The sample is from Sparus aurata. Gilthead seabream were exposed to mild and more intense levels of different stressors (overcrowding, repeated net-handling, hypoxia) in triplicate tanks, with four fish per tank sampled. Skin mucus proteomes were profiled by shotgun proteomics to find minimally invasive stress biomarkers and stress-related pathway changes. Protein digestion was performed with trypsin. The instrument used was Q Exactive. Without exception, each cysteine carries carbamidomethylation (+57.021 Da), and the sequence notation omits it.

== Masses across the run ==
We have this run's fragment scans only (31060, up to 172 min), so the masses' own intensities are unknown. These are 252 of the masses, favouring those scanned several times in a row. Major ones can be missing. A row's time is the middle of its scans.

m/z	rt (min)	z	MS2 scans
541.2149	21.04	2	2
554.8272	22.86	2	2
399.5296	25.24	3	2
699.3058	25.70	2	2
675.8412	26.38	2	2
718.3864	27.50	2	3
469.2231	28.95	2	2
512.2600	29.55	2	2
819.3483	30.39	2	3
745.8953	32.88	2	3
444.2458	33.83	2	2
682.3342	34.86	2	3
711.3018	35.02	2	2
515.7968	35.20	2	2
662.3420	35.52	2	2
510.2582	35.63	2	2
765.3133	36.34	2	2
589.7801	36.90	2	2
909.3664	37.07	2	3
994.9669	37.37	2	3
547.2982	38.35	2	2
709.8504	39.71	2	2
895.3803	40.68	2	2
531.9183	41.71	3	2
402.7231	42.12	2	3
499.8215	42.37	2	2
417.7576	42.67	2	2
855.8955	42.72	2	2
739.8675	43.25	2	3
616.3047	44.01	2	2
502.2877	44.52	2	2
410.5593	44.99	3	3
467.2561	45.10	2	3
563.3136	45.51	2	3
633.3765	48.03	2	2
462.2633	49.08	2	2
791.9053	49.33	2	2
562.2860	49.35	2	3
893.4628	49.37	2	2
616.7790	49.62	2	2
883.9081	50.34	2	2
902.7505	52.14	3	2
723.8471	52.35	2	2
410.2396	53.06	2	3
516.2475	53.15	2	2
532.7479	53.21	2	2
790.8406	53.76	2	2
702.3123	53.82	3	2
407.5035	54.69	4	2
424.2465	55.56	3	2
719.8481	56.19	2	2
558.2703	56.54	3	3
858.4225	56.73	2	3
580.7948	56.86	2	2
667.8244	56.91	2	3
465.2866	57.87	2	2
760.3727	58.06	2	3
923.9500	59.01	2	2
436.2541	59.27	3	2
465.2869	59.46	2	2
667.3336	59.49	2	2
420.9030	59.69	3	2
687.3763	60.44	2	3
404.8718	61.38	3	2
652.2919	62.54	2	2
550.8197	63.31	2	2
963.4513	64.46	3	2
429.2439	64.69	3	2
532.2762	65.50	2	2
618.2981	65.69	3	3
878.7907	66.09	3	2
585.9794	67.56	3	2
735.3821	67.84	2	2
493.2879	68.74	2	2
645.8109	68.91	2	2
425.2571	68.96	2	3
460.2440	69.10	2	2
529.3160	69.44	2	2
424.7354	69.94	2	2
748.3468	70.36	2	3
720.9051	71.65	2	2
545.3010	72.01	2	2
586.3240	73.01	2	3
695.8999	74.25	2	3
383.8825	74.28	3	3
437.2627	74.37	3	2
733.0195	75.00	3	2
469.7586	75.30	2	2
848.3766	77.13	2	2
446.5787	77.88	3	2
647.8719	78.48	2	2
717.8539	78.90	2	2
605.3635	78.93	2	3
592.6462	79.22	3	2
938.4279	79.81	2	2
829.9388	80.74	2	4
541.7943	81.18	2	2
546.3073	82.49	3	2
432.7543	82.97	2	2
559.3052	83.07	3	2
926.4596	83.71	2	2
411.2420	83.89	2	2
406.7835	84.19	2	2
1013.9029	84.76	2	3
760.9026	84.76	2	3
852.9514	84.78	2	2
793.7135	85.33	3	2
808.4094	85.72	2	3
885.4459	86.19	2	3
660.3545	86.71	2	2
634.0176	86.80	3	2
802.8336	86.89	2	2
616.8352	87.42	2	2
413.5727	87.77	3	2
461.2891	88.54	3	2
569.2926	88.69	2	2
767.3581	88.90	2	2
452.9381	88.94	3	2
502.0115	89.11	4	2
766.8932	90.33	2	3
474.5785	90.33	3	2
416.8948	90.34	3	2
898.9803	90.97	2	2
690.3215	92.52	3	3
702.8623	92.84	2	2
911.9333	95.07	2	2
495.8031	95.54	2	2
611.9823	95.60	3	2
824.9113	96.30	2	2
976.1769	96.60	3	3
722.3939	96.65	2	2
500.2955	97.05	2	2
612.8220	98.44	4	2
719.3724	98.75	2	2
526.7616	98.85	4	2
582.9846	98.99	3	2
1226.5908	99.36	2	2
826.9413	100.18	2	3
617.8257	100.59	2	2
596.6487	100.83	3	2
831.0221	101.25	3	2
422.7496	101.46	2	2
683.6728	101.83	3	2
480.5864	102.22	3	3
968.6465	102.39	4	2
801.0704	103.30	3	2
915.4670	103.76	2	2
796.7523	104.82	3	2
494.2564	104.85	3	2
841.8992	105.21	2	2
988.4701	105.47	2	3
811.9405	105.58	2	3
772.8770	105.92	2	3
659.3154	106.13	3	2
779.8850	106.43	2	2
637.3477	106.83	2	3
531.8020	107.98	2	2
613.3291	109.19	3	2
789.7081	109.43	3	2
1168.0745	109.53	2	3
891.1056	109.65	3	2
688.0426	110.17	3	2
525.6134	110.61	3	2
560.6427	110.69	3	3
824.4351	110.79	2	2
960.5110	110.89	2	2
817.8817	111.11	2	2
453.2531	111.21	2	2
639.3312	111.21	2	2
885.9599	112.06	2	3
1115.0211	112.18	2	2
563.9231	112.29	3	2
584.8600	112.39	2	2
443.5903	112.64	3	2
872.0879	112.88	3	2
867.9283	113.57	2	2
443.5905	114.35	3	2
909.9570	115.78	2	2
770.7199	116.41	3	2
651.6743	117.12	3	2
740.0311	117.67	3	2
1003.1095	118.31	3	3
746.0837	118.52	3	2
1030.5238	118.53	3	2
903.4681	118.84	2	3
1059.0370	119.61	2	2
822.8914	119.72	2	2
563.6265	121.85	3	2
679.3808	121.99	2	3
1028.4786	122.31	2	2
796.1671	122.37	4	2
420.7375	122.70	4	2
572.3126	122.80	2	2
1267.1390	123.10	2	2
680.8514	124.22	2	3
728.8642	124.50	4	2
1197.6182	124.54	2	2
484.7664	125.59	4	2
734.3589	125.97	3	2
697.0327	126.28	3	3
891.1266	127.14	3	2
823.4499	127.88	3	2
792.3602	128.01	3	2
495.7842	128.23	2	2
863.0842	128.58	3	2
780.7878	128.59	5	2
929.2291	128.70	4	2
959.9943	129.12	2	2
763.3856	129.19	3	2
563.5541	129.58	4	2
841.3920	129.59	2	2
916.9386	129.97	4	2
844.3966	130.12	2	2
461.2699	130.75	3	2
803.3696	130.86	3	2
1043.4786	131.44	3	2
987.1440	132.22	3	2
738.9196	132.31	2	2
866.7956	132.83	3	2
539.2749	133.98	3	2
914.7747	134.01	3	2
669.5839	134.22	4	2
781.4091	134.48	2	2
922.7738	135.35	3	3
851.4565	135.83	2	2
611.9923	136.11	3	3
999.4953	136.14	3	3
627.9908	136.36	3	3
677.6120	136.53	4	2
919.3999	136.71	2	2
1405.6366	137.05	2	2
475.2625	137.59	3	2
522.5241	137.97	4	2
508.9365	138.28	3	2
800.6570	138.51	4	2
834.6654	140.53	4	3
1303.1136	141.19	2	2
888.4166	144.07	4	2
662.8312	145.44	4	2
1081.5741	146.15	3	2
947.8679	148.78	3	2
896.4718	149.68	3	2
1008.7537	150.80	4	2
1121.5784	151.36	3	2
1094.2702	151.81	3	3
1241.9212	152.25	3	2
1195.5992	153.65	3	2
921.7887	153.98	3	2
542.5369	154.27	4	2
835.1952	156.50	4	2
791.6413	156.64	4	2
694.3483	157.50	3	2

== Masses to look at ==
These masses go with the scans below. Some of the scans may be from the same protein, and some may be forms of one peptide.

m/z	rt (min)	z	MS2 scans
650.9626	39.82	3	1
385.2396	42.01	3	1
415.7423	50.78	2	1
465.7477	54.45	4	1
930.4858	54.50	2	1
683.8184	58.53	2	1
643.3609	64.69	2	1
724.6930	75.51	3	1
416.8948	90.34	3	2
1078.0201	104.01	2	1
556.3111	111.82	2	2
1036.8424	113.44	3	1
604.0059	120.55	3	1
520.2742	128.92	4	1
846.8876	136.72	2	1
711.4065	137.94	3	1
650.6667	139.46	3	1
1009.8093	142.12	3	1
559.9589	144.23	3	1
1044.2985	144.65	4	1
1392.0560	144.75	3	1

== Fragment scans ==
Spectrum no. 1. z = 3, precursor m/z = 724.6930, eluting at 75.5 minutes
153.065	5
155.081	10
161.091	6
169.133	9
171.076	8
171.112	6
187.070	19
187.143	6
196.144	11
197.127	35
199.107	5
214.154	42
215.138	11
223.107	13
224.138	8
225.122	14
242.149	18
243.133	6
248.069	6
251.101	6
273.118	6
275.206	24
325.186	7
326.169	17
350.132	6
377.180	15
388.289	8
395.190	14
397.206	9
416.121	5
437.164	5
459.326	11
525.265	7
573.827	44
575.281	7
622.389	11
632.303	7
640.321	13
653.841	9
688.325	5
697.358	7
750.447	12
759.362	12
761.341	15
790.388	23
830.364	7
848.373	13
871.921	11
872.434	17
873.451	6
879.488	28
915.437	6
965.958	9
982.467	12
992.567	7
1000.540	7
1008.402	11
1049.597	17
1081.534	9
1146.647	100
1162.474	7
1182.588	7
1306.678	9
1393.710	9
Hits: {"QLTSYGESCPGLEQYAIKK": 0.99}
From: T-complex protein 1 subunit theta (CCT8, A0A671WRU4)
Fragment annotation:
m/z 155.081: internal PG
m/z 171.112: internal GL
m/z 187.070: internal GE
m/z 187.143: internal LT-CO
m/z 197.127: internal LT-H2O
m/z 214.154: a2
m/z 215.138: internal LT
m/z 223.107: internal SY-CO
m/z 224.138: b2-H2O
m/z 225.122: b2-NH3
m/z 242.149: b2
m/z 243.133: internal LE
m/z 248.069: internal SC
m/z 251.101: internal SY
m/z 275.206: y2
m/z 325.186: b3-H2O
m/z 326.169: b3-NH3
m/z 350.132: internal YGE
m/z 388.289: y3
m/z 397.206: internal PGLE
m/z 437.164: internal SYGE
m/z 459.326: y4
m/z 525.265: internal PGLEQ
m/z 573.827: y10++
m/z 575.281: b5-H2O
m/z 622.389: y5
m/z 632.303: b6-H2O
m/z 653.841: y11++
m/z 688.325: internal PGLEQY
m/z 697.358: y12++
m/z 750.447: y6
m/z 761.341: b7-H2O
m/z 790.388: y14++
m/z 848.373: b8-H2O
m/z 871.921: y15++
m/z 879.488: y7
m/z 915.437: y16++
m/z 965.958: y17++
m/z 992.567: y8
m/z 1008.402: b9-H2O
m/z 1049.597: y9
m/z 1146.647: y10
m/z 1162.474: b11-H2O
m/z 1306.678: y11
m/z 1393.710: y12

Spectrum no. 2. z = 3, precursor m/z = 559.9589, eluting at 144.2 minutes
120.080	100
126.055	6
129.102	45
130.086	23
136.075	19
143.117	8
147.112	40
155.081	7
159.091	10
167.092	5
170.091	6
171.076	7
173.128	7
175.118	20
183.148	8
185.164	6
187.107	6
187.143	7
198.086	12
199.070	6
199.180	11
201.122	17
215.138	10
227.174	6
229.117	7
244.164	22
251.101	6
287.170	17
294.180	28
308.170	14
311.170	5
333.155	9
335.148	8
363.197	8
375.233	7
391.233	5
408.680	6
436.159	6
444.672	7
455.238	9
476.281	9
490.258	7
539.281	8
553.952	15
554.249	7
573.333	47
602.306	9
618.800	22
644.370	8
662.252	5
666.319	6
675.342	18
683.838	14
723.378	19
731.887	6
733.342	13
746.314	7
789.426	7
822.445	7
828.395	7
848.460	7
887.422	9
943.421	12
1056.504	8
Hits: {"QSLLDLARDWGEFK": 0.90}
From: Branched-chain-amino-acid aminotransferase (BCAT2, A0A671XCP9)
Fragment annotation:
m/z 120.080: imm(F)
m/z 129.102: y1-H2O
m/z 130.086: y1-NH3
m/z 147.112: y1
m/z 159.091: imm(W)
m/z 198.086: b2-H2O
m/z 199.070: b2-NH3
m/z 294.180: y2
m/z 311.170: b3-H2O
m/z 539.281: b5-H2O
m/z 553.952: prec-H2O+++
m/z 618.800: y10++
m/z 666.319: y5
m/z 675.342: y11++
m/z 683.838: b12-H2O++
m/z 731.887: y12++

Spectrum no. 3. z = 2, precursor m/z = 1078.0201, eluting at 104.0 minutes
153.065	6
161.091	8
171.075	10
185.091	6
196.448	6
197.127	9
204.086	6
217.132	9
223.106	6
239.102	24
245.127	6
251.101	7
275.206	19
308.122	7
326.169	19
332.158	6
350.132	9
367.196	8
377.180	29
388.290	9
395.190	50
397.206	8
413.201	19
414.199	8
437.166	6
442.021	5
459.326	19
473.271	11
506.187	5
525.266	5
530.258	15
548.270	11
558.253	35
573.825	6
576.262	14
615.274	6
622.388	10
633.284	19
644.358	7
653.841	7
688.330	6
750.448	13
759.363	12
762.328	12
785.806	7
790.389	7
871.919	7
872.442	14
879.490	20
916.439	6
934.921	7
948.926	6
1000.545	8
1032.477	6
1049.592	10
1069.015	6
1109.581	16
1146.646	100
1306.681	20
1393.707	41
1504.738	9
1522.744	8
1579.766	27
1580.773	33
Against scan 1, this peptide measures about 17.03 Da lighter. The peaks in common include scan 1's y9, y10, y10++, y11, y11++, y12, y14++ and y15++.
Hits: {"[-17.0265]-QLTSYGESCPGLEQYAIKK": 0.99}
From: T-complex protein 1 subunit theta (CCT8, A0A671WRU4)
Fragment annotation:
m/z 197.127: a2
m/z 223.106: internal SY-CO
m/z 251.101: internal SY
m/z 275.206: y2
m/z 308.122: internal SYG
m/z 326.169: b3
m/z 350.132: internal YGE
m/z 388.290: y3
m/z 395.190: b4-H2O
m/z 397.206: internal PGLE
m/z 413.201: b4
m/z 437.166: internal SYGE
m/z 459.326: y4
m/z 525.266: internal PGLEQ
m/z 548.270: a5
m/z 558.253: b5-H2O
m/z 573.825: y10++
m/z 576.262: b5
m/z 615.274: b6-H2O
m/z 622.388: y5
m/z 633.284: b6
m/z 653.841: y11++
m/z 688.330: internal PGLEQY
m/z 750.448: y6
m/z 762.328: b7
m/z 790.389: y14++
m/z 871.919: y15++
m/z 879.490: y7
m/z 1049.592: y9
m/z 1069.015: prec-H2O++
m/z 1146.646: y10
m/z 1306.681: y11
m/z 1393.707: y12
m/z 1504.738: y13-H2O
m/z 1522.744: y13
m/z 1579.766: y14
m/z 1580.773: y14 M+1

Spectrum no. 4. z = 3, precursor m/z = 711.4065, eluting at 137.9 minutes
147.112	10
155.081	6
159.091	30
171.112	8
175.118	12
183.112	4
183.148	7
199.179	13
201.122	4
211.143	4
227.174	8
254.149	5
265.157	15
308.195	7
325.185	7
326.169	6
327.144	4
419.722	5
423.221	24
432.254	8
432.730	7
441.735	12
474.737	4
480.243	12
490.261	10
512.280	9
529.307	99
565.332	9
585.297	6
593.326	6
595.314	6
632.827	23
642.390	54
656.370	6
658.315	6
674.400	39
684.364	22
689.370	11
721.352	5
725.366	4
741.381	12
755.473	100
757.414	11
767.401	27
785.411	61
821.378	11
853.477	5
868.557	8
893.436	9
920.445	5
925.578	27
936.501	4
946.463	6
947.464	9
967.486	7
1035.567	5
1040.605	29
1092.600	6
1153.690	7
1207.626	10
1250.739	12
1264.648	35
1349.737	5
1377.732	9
Hits: {"GERELVTPPLDGIILPGVTR": 0.99}
From: Branched-chain-amino-acid aminotransferase (BCAT2, A0A671XCP9)
Fragment annotation:
m/z 155.081: internal PG
m/z 171.112: internal GI
m/z 175.118: y1
m/z 183.112: internal VT-H2O
m/z 183.148: internal PL-CO
m/z 199.179: internal II-CO
m/z 201.122: internal VT
m/z 211.143: internal PL
m/z 227.174: internal II
m/z 254.149: internal PGV
m/z 265.157: y5++
m/z 308.195: internal PPL
m/z 326.169: internal PLD
m/z 423.221: internal PPLD
m/z 432.254: y4
m/z 432.730: b8-H2O++
m/z 441.735: b8++
m/z 480.243: internal PPLDG
m/z 490.261: b9++
m/z 512.280: y5-NH3
m/z 529.307: y5
m/z 585.297: b5
m/z 593.326: internal PPLDGI
m/z 595.314: b11-H2O++
m/z 632.827: b12++
m/z 642.390: y6
m/z 656.370: a6
m/z 674.400: y13++
m/z 684.364: b6
m/z 689.370: b13++
m/z 755.473: y7
m/z 757.414: a7
m/z 767.401: b7-H2O
m/z 785.411: b7
m/z 868.557: y8
m/z 925.578: y9
m/z 1040.605: y10
m/z 1092.600: b10
m/z 1153.690: y11
m/z 1207.626: b11
m/z 1250.739: y12
m/z 1264.648: b12
m/z 1349.737: a13
m/z 1377.732: b13

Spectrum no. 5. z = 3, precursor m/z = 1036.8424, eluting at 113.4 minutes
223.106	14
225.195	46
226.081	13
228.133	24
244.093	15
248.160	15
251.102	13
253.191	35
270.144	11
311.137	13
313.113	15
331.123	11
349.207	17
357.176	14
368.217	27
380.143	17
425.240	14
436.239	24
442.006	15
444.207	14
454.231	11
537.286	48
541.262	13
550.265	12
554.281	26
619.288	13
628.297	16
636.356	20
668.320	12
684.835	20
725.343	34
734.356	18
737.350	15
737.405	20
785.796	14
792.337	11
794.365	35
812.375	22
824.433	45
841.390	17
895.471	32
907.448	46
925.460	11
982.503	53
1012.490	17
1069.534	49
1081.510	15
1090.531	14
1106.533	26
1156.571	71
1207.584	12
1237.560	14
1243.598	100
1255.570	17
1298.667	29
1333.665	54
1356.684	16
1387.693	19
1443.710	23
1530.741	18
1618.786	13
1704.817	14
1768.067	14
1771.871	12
Hits: no peptide assigned

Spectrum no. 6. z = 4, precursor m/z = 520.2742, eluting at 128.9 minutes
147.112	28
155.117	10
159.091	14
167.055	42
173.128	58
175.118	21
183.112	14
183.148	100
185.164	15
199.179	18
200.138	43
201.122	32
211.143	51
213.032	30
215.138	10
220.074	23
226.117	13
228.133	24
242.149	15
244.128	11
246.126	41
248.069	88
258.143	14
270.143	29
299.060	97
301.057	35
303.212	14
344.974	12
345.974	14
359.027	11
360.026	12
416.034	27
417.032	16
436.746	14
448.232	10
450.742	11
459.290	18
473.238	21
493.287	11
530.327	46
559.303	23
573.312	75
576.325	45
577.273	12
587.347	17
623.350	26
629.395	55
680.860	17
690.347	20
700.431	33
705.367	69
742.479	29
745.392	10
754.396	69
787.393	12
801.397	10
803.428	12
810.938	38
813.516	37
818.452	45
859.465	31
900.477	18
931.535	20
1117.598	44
Hits: {"SCLPLFDKGELLECIRK": 0.99}
From: Branched-chain-amino-acid aminotransferase (BCAT2, A0A671XCP9)
Fragment annotation:
m/z 147.112: y1
m/z 200.138: y3-NH3++
m/z 220.074: a2
m/z 248.069: b2
m/z 303.212: y2
m/z 473.238: internal PLFD
m/z 559.303: y9++
m/z 573.312: y14+++
m/z 576.325: y4
m/z 623.350: y10++
m/z 680.860: y11++
m/z 705.367: y5
m/z 745.392: y12-H2O++
m/z 754.396: y12++
m/z 810.938: y13++
m/z 818.452: y6
m/z 859.465: y14++
m/z 931.535: y7
m/z 1117.598: y9

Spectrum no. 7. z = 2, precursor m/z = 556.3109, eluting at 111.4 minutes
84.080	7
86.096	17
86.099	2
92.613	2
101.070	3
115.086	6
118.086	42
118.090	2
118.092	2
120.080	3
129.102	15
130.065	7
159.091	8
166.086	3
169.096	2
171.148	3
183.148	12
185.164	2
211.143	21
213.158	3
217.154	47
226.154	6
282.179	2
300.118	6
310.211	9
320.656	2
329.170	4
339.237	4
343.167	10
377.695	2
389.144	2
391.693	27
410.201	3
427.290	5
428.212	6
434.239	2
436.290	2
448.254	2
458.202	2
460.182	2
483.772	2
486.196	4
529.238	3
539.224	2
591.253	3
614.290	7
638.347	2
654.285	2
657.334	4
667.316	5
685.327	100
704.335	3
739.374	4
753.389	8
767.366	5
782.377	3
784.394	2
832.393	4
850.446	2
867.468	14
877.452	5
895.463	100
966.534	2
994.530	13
Hits: {"KPSDWAPLVV": 0.99}
From: Branched-chain-amino-acid aminotransferase (BCAT2, A0A671XCP9)
Fragment annotation:
m/z 84.080: imm(K-NH3)
m/z 86.096: imm(L/I)
m/z 118.086: y1
m/z 159.091: imm(W)
m/z 169.096: internal AP
m/z 183.148: internal PL-CO
m/z 185.164: internal LV-CO
m/z 211.143: internal PL
m/z 213.158: internal LV
m/z 217.154: y2
m/z 226.154: b2
m/z 282.179: internal APL
m/z 300.118: internal PSD
m/z 310.211: internal PLV
m/z 343.167: b6++
m/z 389.144: internal SDW
m/z 391.693: b7++
m/z 410.201: b4-H2O
m/z 427.290: y4
m/z 428.212: b4
m/z 460.182: internal SDWA
m/z 486.196: internal PSDW
m/z 614.290: b5
m/z 654.285: internal PSDWAP
m/z 657.334: a6
m/z 667.316: b6-H2O
m/z 685.327: b6
m/z 782.377: b7
m/z 867.468: a8
m/z 877.452: b8-H2O
m/z 895.463: b8
m/z 966.534: a9
m/z 994.530: b9

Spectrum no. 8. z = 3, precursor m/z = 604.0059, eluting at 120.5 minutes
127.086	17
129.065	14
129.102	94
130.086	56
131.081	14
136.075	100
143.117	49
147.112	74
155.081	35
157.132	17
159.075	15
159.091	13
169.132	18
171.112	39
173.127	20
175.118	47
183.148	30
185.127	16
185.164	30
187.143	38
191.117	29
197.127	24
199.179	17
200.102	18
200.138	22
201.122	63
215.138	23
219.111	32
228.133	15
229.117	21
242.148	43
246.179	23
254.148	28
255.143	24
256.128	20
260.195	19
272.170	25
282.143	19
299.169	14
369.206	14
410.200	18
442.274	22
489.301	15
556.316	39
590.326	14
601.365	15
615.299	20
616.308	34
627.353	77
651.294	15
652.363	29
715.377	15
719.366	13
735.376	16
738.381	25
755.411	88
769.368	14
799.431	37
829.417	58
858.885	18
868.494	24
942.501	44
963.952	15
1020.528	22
Hits: {"KLDCVVNILQANGLPR": 0.99}
From: Kinesin family member 13B (KIF13B, A0A671XLT9)
Fragment annotation:
m/z 175.118: y1
m/z 255.143: y2-NH3
m/z 272.170: y2
m/z 442.274: y4
m/z 556.316: y5
m/z 616.308: b5
m/z 627.353: y6
m/z 715.377: b6
m/z 738.381: y7-NH3
m/z 755.411: y7
m/z 829.417: b7
m/z 868.494: y8
m/z 942.501: b8

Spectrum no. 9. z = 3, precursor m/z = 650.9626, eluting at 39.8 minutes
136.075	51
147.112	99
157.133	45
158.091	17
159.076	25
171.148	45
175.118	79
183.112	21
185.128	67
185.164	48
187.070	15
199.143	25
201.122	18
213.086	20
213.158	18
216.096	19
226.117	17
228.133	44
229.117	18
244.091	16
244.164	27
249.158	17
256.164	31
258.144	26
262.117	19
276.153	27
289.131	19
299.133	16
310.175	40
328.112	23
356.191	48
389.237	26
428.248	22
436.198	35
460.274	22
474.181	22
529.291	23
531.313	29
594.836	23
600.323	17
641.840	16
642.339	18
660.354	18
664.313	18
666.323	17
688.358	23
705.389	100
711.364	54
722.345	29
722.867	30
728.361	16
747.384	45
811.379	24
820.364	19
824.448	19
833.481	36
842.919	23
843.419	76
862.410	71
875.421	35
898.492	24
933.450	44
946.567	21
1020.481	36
Hits: {"LAASTEDDQSADSEAAIEK": 0.99}
From: Kinesin family member 13B (KIF13B, A0A671XLT9)
Fragment annotation:
m/z 147.112: y1
m/z 157.133: a2
m/z 185.128: b2
m/z 256.164: b3
m/z 258.144: y2-H2O
m/z 276.153: y2
m/z 389.237: y3
m/z 460.274: y4
m/z 531.313: y5
m/z 642.339: y6-H2O
m/z 660.354: y6
m/z 747.384: y7
m/z 862.410: y8
m/z 933.450: y9
m/z 1020.481: y10

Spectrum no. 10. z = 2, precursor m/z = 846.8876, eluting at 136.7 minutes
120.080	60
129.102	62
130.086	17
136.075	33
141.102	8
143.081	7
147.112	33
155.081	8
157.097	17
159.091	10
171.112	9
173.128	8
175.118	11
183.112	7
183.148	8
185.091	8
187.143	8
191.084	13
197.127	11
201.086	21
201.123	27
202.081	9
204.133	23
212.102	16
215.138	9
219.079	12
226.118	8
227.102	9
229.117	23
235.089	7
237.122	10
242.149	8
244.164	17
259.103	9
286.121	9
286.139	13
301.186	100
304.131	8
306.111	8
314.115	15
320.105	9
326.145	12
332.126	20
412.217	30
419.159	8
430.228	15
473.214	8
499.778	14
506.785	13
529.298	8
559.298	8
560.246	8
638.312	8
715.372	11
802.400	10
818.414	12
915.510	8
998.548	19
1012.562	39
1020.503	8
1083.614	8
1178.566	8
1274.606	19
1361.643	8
Hits: {"[+42.0106]-ASMSPNNFSWVEPGK": 0.99}
From: Dual specificity protein phosphatase 23 (DUSP23, A0A671WCN5)
Fragment annotation:
m/z 120.080: imm(F)
m/z 129.102: y1-H2O
m/z 130.086: y1-NH3
m/z 147.112: y1
m/z 155.081: internal PG
m/z 157.097: internal SP-CO
m/z 159.091: imm(W)
m/z 185.091: internal SP
m/z 191.084: internal SM-CO
m/z 201.086: b2
m/z 201.123: internal VE-CO
m/z 204.133: y2
m/z 212.102: internal PN
m/z 219.079: internal SM
m/z 227.102: internal EP
m/z 229.117: internal VE
m/z 301.186: y3
m/z 304.131: a3
m/z 306.111: internal SMS
m/z 314.115: b3-H2O
m/z 326.145: internal PNN
m/z 332.126: b3
m/z 412.217: y4-H2O
m/z 419.159: b4
m/z 430.228: y4
m/z 473.214: internal PNNF
m/z 529.298: y5
m/z 560.246: internal PNNFS
m/z 715.372: y6
m/z 802.400: y7
m/z 1274.606: y11
m/z 1361.643: y12

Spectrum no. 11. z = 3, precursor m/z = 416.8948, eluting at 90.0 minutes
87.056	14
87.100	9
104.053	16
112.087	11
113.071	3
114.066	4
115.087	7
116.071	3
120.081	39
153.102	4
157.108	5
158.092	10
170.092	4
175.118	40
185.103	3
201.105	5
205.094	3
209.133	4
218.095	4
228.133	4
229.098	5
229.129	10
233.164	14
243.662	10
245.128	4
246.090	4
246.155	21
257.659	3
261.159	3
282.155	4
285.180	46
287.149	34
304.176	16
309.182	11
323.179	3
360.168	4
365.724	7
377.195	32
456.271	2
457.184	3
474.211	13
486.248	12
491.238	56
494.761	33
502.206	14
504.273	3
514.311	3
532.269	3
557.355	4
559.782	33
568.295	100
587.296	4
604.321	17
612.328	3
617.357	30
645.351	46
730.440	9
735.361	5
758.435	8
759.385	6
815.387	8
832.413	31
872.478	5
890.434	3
Hits: {"LFRPMLNMAR": 0.99}
From: Branched-chain-amino-acid aminotransferase (BCAT2, A0A671XCP9)
Fragment annotation:
m/z 87.056: imm(N)
m/z 104.053: imm(M)
m/z 112.087: imm(R-NH3)
m/z 120.081: imm(F)
m/z 157.108: y1-H2O
m/z 158.092: y1-NH3
m/z 175.118: y1
m/z 201.105: internal PM-CO
m/z 209.133: b3++
m/z 218.095: internal NM-CO
m/z 228.133: internal LN
m/z 229.098: internal PM
m/z 229.129: y2-NH3
m/z 233.164: a2
m/z 246.090: internal NM
m/z 246.155: y2
m/z 257.659: b4++
m/z 261.159: b2
m/z 304.176: internal FR
m/z 323.179: b5++
m/z 360.168: y3-NH3
m/z 377.195: y3
m/z 474.211: y4-NH3
m/z 486.248: y8-NH3++
m/z 491.238: y4
m/z 494.761: y8++
m/z 514.311: b4
m/z 532.269: internal FRPM
m/z 559.782: y9-NH3++
m/z 568.295: y9++
m/z 587.296: y5-NH3
m/z 604.321: y5
m/z 617.357: a5
m/z 645.351: b5
m/z 730.440: a6
m/z 735.361: y6
m/z 758.435: b6
m/z 815.387: y7-NH3
m/z 832.413: y7
m/z 872.478: b7

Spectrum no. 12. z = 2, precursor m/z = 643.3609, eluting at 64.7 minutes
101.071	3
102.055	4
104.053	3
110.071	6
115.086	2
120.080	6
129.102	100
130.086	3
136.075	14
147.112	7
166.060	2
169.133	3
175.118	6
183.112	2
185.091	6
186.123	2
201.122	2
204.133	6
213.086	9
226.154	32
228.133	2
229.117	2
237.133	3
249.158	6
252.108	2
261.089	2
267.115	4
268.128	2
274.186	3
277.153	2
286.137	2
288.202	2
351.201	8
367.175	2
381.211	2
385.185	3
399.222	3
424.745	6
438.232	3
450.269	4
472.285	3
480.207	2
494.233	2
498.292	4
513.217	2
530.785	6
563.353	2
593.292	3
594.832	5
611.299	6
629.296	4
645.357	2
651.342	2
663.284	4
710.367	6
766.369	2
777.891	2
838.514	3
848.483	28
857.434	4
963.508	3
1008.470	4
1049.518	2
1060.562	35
Hits: {"PKPDPSTLVFGK": 0.99}
From: Branched-chain-amino-acid aminotransferase (BCAT2, A0A671XCP9)
Fragment annotation:
m/z 120.080: imm(F)
m/z 129.102: y1-H2O
m/z 130.086: y1-NH3
m/z 147.112: y1
m/z 186.123: y2-H2O
m/z 204.133: y2
m/z 226.154: b2
m/z 268.128: internal PST-H2O
m/z 286.137: internal PST
m/z 351.201: y3
m/z 399.222: internal PSTL
m/z 424.745: y8++
m/z 438.232: b4
m/z 450.269: y4
m/z 498.292: internal PSTLV
m/z 530.785: y10++
m/z 563.353: y5
m/z 594.832: y11++
m/z 611.299: internal PDPSTL
m/z 645.357: internal PSTLVF
m/z 848.483: y8
m/z 963.508: y9
m/z 1060.562: y10

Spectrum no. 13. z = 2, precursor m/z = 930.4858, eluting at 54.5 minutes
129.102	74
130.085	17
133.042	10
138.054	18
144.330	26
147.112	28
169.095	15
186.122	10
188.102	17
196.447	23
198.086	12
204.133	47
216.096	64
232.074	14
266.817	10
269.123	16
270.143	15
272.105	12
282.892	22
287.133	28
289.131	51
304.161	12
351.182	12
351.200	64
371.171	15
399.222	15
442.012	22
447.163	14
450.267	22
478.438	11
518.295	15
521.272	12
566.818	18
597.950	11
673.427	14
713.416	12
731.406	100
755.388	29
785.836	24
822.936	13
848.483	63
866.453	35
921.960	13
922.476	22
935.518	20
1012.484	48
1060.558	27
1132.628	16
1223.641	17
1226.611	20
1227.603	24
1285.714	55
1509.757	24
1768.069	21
Compared with scan 12, this peptide measures about 574.25 Da heavier. Shared peaks include that scan's y1, y2, y3, y4, y8 and y10. Shifted by that mass: scan 12's b4 to 1012.484 (b9 here).
Hits: {"NTACKPKPDPSTLVFGK": 0.99}
From: Branched-chain-amino-acid aminotransferase (BCAT2, A0A671XCP9)
Fragment annotation:
m/z 129.102: y1-H2O
m/z 130.085: y1-NH3
m/z 133.042: imm(C(cam))
m/z 147.112: y1
m/z 186.122: y2-H2O
m/z 188.102: a2
m/z 198.086: b2-H2O
m/z 204.133: y2
m/z 216.096: b2
m/z 232.074: internal AC
m/z 269.123: b3-H2O
m/z 287.133: b3
m/z 289.131: internal CK
m/z 304.161: internal VFG
m/z 351.200: y3
m/z 399.222: internal PSTL
m/z 447.163: b4
m/z 450.267: y4
m/z 755.388: b14++
m/z 822.936: y15++
m/z 848.483: y8
m/z 921.960: prec-NH3++
m/z 1012.484: b9
m/z 1060.558: y10
m/z 1285.714: y12
m/z 1509.757: b14

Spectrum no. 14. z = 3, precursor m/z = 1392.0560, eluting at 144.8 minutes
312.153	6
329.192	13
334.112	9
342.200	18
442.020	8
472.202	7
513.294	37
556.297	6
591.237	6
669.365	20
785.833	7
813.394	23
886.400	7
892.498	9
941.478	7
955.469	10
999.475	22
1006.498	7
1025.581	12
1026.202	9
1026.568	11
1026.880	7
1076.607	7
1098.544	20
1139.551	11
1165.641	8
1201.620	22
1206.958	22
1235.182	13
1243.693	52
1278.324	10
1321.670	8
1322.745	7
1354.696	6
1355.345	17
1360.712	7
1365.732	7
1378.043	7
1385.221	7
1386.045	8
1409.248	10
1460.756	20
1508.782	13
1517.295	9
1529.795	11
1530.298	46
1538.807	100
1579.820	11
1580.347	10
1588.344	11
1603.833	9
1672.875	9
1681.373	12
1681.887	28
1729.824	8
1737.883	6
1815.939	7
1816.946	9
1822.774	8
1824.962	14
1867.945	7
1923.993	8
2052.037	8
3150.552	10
Hits: {"LVEVDQEWVPYSQDASLYLRPTFIGIEPSLGVSRPGR": 0.60}
From: Branched-chain-amino-acid aminotransferase (BCAT2, A0A671XCP9), if the peptide is right
Fragment annotation:
m/z 329.192: y3
m/z 342.200: b3
m/z 472.202: internal EVDQ
m/z 513.294: y10++
m/z 556.297: b5
m/z 591.237: internal PYSQD
m/z 813.394: b7
m/z 999.475: b8
m/z 1025.581: y10
m/z 1098.544: b9
m/z 1235.182: y23-NH3++
m/z 1243.693: y23++
m/z 1278.324: y34+++
m/z 1386.045: prec-H2O+++
m/z 1529.795: y28-H2O++
m/z 1530.298: y28-NH3++
m/z 1538.807: y28++
m/z 1579.820: y29-NH3++
m/z 1588.344: y29++
m/z 1672.875: y30-NH3++
m/z 1681.373: y30++
m/z 1681.887: y30++ M+1

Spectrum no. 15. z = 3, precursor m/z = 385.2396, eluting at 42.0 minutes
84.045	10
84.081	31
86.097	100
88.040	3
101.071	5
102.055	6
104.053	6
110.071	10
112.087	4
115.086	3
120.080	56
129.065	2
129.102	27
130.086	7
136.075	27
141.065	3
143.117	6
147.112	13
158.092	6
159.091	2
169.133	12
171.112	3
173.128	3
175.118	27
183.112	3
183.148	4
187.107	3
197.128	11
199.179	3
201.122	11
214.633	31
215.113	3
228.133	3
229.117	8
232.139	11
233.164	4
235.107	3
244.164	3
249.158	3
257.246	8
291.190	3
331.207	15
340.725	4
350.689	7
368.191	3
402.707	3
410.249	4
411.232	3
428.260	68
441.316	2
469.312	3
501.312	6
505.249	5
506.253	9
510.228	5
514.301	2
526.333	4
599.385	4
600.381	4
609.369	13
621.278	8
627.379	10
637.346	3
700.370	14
Hits: no peptide assigned

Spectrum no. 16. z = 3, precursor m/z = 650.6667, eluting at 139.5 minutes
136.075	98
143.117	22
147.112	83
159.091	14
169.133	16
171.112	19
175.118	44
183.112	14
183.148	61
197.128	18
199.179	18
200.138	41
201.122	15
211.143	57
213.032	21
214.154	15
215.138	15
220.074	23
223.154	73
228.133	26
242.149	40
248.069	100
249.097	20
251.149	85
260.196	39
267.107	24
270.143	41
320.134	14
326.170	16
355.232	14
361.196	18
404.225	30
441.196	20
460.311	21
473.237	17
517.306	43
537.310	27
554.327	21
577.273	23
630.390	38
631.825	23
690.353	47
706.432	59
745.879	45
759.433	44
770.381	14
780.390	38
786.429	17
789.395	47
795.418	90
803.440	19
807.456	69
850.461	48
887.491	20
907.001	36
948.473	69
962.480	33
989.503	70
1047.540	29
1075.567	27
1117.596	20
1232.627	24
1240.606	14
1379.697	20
Compared with scan 6, the neutral mass is about 128.09 Da lighter. The peaks in common include scan 6's b2. Moved by the same mass: that scan's y2 to 175.118 (y1 here), y5 to 577.273 (y4 here), y6 to 690.353 (y5 here), y7 to 803.440 (y6 here), y9 to 989.503 (y8 here).
Hits: {"SCLPLFDKGELLECIR": 0.99}
From: Branched-chain-amino-acid aminotransferase (BCAT2, A0A671XCP9)
Fragment annotation:
m/z 175.118: y1
m/z 220.074: a2
m/z 248.069: b2
m/z 473.237: internal PLFD
m/z 577.273: y4
m/z 690.353: y5
m/z 795.418: y13++
m/z 803.440: y6
m/z 989.503: y8
m/z 1117.596: y9
m/z 1232.627: y10
m/z 1379.697: y11

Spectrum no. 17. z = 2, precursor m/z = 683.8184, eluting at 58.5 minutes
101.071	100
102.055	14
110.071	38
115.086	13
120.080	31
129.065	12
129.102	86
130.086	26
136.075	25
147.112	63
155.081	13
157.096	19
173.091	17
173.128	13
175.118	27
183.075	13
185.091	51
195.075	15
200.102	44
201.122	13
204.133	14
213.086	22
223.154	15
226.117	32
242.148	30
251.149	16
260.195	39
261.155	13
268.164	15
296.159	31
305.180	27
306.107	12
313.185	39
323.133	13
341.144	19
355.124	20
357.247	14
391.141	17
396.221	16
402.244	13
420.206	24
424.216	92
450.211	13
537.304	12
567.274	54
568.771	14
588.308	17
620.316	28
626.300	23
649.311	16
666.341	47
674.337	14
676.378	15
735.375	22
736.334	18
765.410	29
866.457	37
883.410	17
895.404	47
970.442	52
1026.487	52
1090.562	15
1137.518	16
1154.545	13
Hits: {"DPQCTVVFDSAK": 0.99}
From: Kinesin family member 13B (KIF13B, A0A671XLT9)
Fragment annotation:
m/z 101.071: imm(Q)
m/z 120.080: imm(F)
m/z 129.102: y1-H2O
m/z 130.086: y1-NH3
m/z 147.112: y1
m/z 185.091: a2
m/z 195.075: b2-H2O
m/z 201.122: y2-NH3
m/z 213.086: b2
m/z 305.180: y3
m/z 323.133: b3-H2O
m/z 341.144: b3
m/z 420.206: y4
m/z 567.274: y5
m/z 568.771: y10-H2O++
m/z 626.300: y11++
m/z 649.311: y6-NH3
m/z 666.341: y6
m/z 765.410: y7
m/z 866.457: y8
m/z 1026.487: y9
m/z 1137.518: y10-NH3
m/z 1154.545: y10

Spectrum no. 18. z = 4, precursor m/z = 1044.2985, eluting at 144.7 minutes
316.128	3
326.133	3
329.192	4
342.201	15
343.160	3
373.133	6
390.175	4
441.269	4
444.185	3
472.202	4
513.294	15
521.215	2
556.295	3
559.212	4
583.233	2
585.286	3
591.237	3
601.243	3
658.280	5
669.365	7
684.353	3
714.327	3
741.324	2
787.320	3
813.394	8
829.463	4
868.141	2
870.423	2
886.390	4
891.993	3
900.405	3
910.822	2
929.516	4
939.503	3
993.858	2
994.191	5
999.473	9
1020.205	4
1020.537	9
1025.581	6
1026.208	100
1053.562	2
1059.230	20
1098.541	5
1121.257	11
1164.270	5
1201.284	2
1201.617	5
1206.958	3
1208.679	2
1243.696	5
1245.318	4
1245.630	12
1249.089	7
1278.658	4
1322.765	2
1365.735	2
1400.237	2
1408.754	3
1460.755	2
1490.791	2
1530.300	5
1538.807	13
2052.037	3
Hits: {"LVEVDQEWVPYSQDASLYLRPTFIGIEPSLGVSRPGR": 0.90}
From: Branched-chain-amino-acid aminotransferase (BCAT2, A0A671XCP9)
Fragment annotation:
m/z 316.128: internal EW
m/z 329.192: y3
m/z 342.201: b3
m/z 343.160: internal VDQ
m/z 373.133: internal DQE
m/z 441.269: b4
m/z 444.185: internal QEW
m/z 472.202: internal EVDQ
m/z 513.294: y10++
m/z 556.295: b5
m/z 559.212: internal DQEW
m/z 591.237: internal PYSQD
m/z 684.353: b6
m/z 813.394: b7
m/z 829.463: y23+++
m/z 891.993: y17++
m/z 939.503: y26+++
m/z 993.858: y27+++
m/z 994.191: y27+++ M+1
m/z 999.473: b8
m/z 1025.581: y10
m/z 1026.208: y28+++
m/z 1059.230: y29+++
m/z 1098.541: b9
m/z 1121.257: y30+++
m/z 1164.270: y31+++
m/z 1206.958: y32+++
m/z 1243.696: y23++
m/z 1400.237: y26-NH3++
m/z 1408.754: y26++
m/z 1530.300: y28-NH3++
m/z 1538.807: y28++

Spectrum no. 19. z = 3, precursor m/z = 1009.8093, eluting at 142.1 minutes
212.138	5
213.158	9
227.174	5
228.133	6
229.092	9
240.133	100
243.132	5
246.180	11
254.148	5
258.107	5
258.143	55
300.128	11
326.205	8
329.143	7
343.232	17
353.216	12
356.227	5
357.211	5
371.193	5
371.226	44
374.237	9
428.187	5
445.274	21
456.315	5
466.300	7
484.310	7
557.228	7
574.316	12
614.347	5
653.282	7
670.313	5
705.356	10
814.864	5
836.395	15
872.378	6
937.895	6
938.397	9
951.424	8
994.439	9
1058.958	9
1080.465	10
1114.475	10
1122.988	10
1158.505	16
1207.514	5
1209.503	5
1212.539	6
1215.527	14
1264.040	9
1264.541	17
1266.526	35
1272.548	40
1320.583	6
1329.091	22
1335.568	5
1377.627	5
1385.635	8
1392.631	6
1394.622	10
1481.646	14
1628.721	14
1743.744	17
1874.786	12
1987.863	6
Hits: {"GTVLINNAQELMDFSKGEEDMMEAQVK": 0.99}
From: T-complex protein 1 subunit theta (CCT8, A0A671WRU4)
Fragment annotation:
m/z 213.158: internal VL
m/z 227.174: internal LI
m/z 228.133: internal IN
m/z 229.092: internal NN
m/z 240.133: b3-H2O
m/z 243.132: internal EL
m/z 246.180: y2
m/z 258.107: internal QE
m/z 258.143: b3
m/z 300.128: internal NNA
m/z 329.143: internal AQE
m/z 343.232: a4
m/z 353.216: b4-H2O
m/z 356.227: y3-H2O
m/z 357.211: y3-NH3
m/z 371.193: internal QEL
m/z 371.226: b4
m/z 374.237: y3
m/z 428.187: internal NNAQ
m/z 445.274: y4
m/z 456.315: a5
m/z 466.300: b5-H2O
m/z 484.310: b5
m/z 574.316: y5
m/z 705.356: y6
m/z 814.864: y14++
m/z 836.395: y7
m/z 872.378: y15++
m/z 937.895: y16++
m/z 938.397: y16++ M+1
m/z 951.424: y8
m/z 994.439: y17++
m/z 1058.958: y18++
m/z 1080.465: y9
m/z 1114.475: y19-NH3++
m/z 1122.988: y19++
m/z 1158.505: y20++
m/z 1209.503: y10
m/z 1215.527: y21++
m/z 1264.040: y22-NH3++
m/z 1264.541: y22-NH3++ M+1
m/z 1266.526: y11
m/z 1272.548: y22++
m/z 1320.583: y23-NH3++
m/z 1329.091: y23++
m/z 1385.635: y24++
m/z 1394.622: y12
m/z 1481.646: y13
m/z 1628.721: y14
m/z 1743.744: y15
m/z 1874.786: y16
m/z 1987.863: y17

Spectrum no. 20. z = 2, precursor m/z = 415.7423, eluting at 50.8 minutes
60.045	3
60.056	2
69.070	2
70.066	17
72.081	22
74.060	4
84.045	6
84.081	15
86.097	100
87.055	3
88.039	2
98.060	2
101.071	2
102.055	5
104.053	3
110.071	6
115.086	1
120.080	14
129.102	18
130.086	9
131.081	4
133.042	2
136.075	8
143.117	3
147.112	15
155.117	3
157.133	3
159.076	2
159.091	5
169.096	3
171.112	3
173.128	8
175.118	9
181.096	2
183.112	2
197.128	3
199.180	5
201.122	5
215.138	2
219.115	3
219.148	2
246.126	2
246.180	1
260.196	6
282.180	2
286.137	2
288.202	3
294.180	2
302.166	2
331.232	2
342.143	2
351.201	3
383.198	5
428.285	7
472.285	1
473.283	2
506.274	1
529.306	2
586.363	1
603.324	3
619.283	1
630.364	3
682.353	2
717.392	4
Hits: {"LSAMPALK": 0.99}
From: Leucine rich repeat containing 20 (LRRC20, A0A671XYZ0)
Fragment annotation:
m/z 60.045: imm(S)
m/z 70.066: imm(P)
m/z 84.081: imm(K-NH3)
m/z 86.097: imm(L/I)
m/z 104.053: imm(M)
m/z 129.102: y1-H2O
m/z 130.086: y1-NH3
m/z 131.081: internal SA-CO
m/z 147.112: y1
m/z 159.076: internal SA
m/z 169.096: internal PA
m/z 173.128: a2
m/z 183.112: b2-H2O
m/z 201.122: b2
m/z 260.196: y2
m/z 282.180: internal PAL
m/z 331.232: y3
m/z 428.285: y4
m/z 630.364: y6
m/z 717.392: y7

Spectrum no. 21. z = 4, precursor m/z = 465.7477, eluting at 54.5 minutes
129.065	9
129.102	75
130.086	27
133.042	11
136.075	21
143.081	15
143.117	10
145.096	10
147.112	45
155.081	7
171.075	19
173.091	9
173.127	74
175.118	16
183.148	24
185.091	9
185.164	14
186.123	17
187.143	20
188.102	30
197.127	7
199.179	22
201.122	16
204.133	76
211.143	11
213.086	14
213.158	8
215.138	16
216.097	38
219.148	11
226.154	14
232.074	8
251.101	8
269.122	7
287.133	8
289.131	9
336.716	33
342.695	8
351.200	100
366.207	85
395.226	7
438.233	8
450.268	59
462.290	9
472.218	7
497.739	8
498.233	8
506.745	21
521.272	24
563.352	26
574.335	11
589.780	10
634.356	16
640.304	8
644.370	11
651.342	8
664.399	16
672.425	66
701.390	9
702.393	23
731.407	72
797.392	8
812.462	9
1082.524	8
The same neutral mass as scan 13, in a different charge state and at about the same time. Shared peaks include scan 13's b2, b3, y1, y2, y3 and y4.
Hits: {"NTACKPKPDPSTLVFGK": 0.99}
From: Branched-chain-amino-acid aminotransferase (BCAT2, A0A671XCP9)
Fragment annotation:
m/z 129.102: y1-H2O
m/z 130.086: y1-NH3
m/z 133.042: imm(C(cam))
m/z 147.112: y1
m/z 186.123: y2-H2O
m/z 188.102: a2
m/z 204.133: y2
m/z 216.097: b2
m/z 269.122: b3-H2O
m/z 287.133: b3
m/z 351.200: y3
m/z 438.233: internal PKPD
m/z 450.268: y4
m/z 497.739: b9-H2O++
m/z 498.233: b9-NH3++
m/z 506.745: b9++
m/z 563.352: y5
m/z 589.780: b11-H2O++
m/z 634.356: y12-H2O++
m/z 640.304: b12-H2O++
m/z 664.399: y6

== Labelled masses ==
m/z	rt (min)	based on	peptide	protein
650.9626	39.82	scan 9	LAASTEDDQSADSEAAIEK	KIF13B
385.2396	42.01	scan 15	no label	-
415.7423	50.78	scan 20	LSAMPALK	LRRC20
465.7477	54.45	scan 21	NTACKPKPDPSTLVFGK	BCAT2
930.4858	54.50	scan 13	NTACKPKPDPSTLVFGK	BCAT2
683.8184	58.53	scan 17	DPQCTVVFDSAK	KIF13B
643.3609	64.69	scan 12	PKPDPSTLVFGK	BCAT2
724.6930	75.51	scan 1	QLTSYGESCPGLEQYAIKK	CCT8
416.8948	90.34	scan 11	LFRPMLNMAR	BCAT2
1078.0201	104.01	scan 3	[-17.0265]-QLTSYGESCPGLEQYAIKK	CCT8
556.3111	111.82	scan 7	KPSDWAPLVV	BCAT2
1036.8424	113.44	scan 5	no label	-
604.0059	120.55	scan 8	KLDCVVNILQANGLPR	KIF13B
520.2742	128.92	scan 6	SCLPLFDKGELLECIRK	BCAT2
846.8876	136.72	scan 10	[+42.0106]-ASMSPNNFSWVEPGK	DUSP23
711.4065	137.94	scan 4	GERELVTPPLDGIILPGVTR	BCAT2
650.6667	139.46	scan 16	SCLPLFDKGELLECIR	BCAT2
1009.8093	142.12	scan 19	GTVLINNAQELMDFSKGEEDMMEAQVK	CCT8
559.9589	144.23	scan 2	QSLLDLARDWGEFK	BCAT2
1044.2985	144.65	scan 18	LVEVDQEWVPYSQDASLYLRPTFIGIEPSLGVSRPGR	BCAT2
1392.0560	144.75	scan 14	LVEVDQEWVPYSQDASLYLRPTFIGIEPSLGVSRPGR (uncertain)	BCAT2, if the peptide is right

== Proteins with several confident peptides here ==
- Scans 1, 3 and 19: 2 peptides of T-complex protein 1 subunit theta (CCT8, A0A671WRU4). These scans cover residues 255-281 and 422-440 of its 557 residues.
- Scans 2, 4, 6, 7, 11, 12, 13, 16, 18 and 21: 9 peptides of Branched-chain-amino-acid aminotransferase (BCAT2, A0A671XCP9). These scans cover residues 39-55, 114-123, 131-184, 276-309 and 381-390 of its 390 residues. Scan 14 may belong here too.
- Scans 8, 9 and 17: 3 peptides of Kinesin family member 13B (KIF13B, A0A671XLT9). These scans cover residues 880-895, 931-942 and 1336-1354 of its 2050 residues.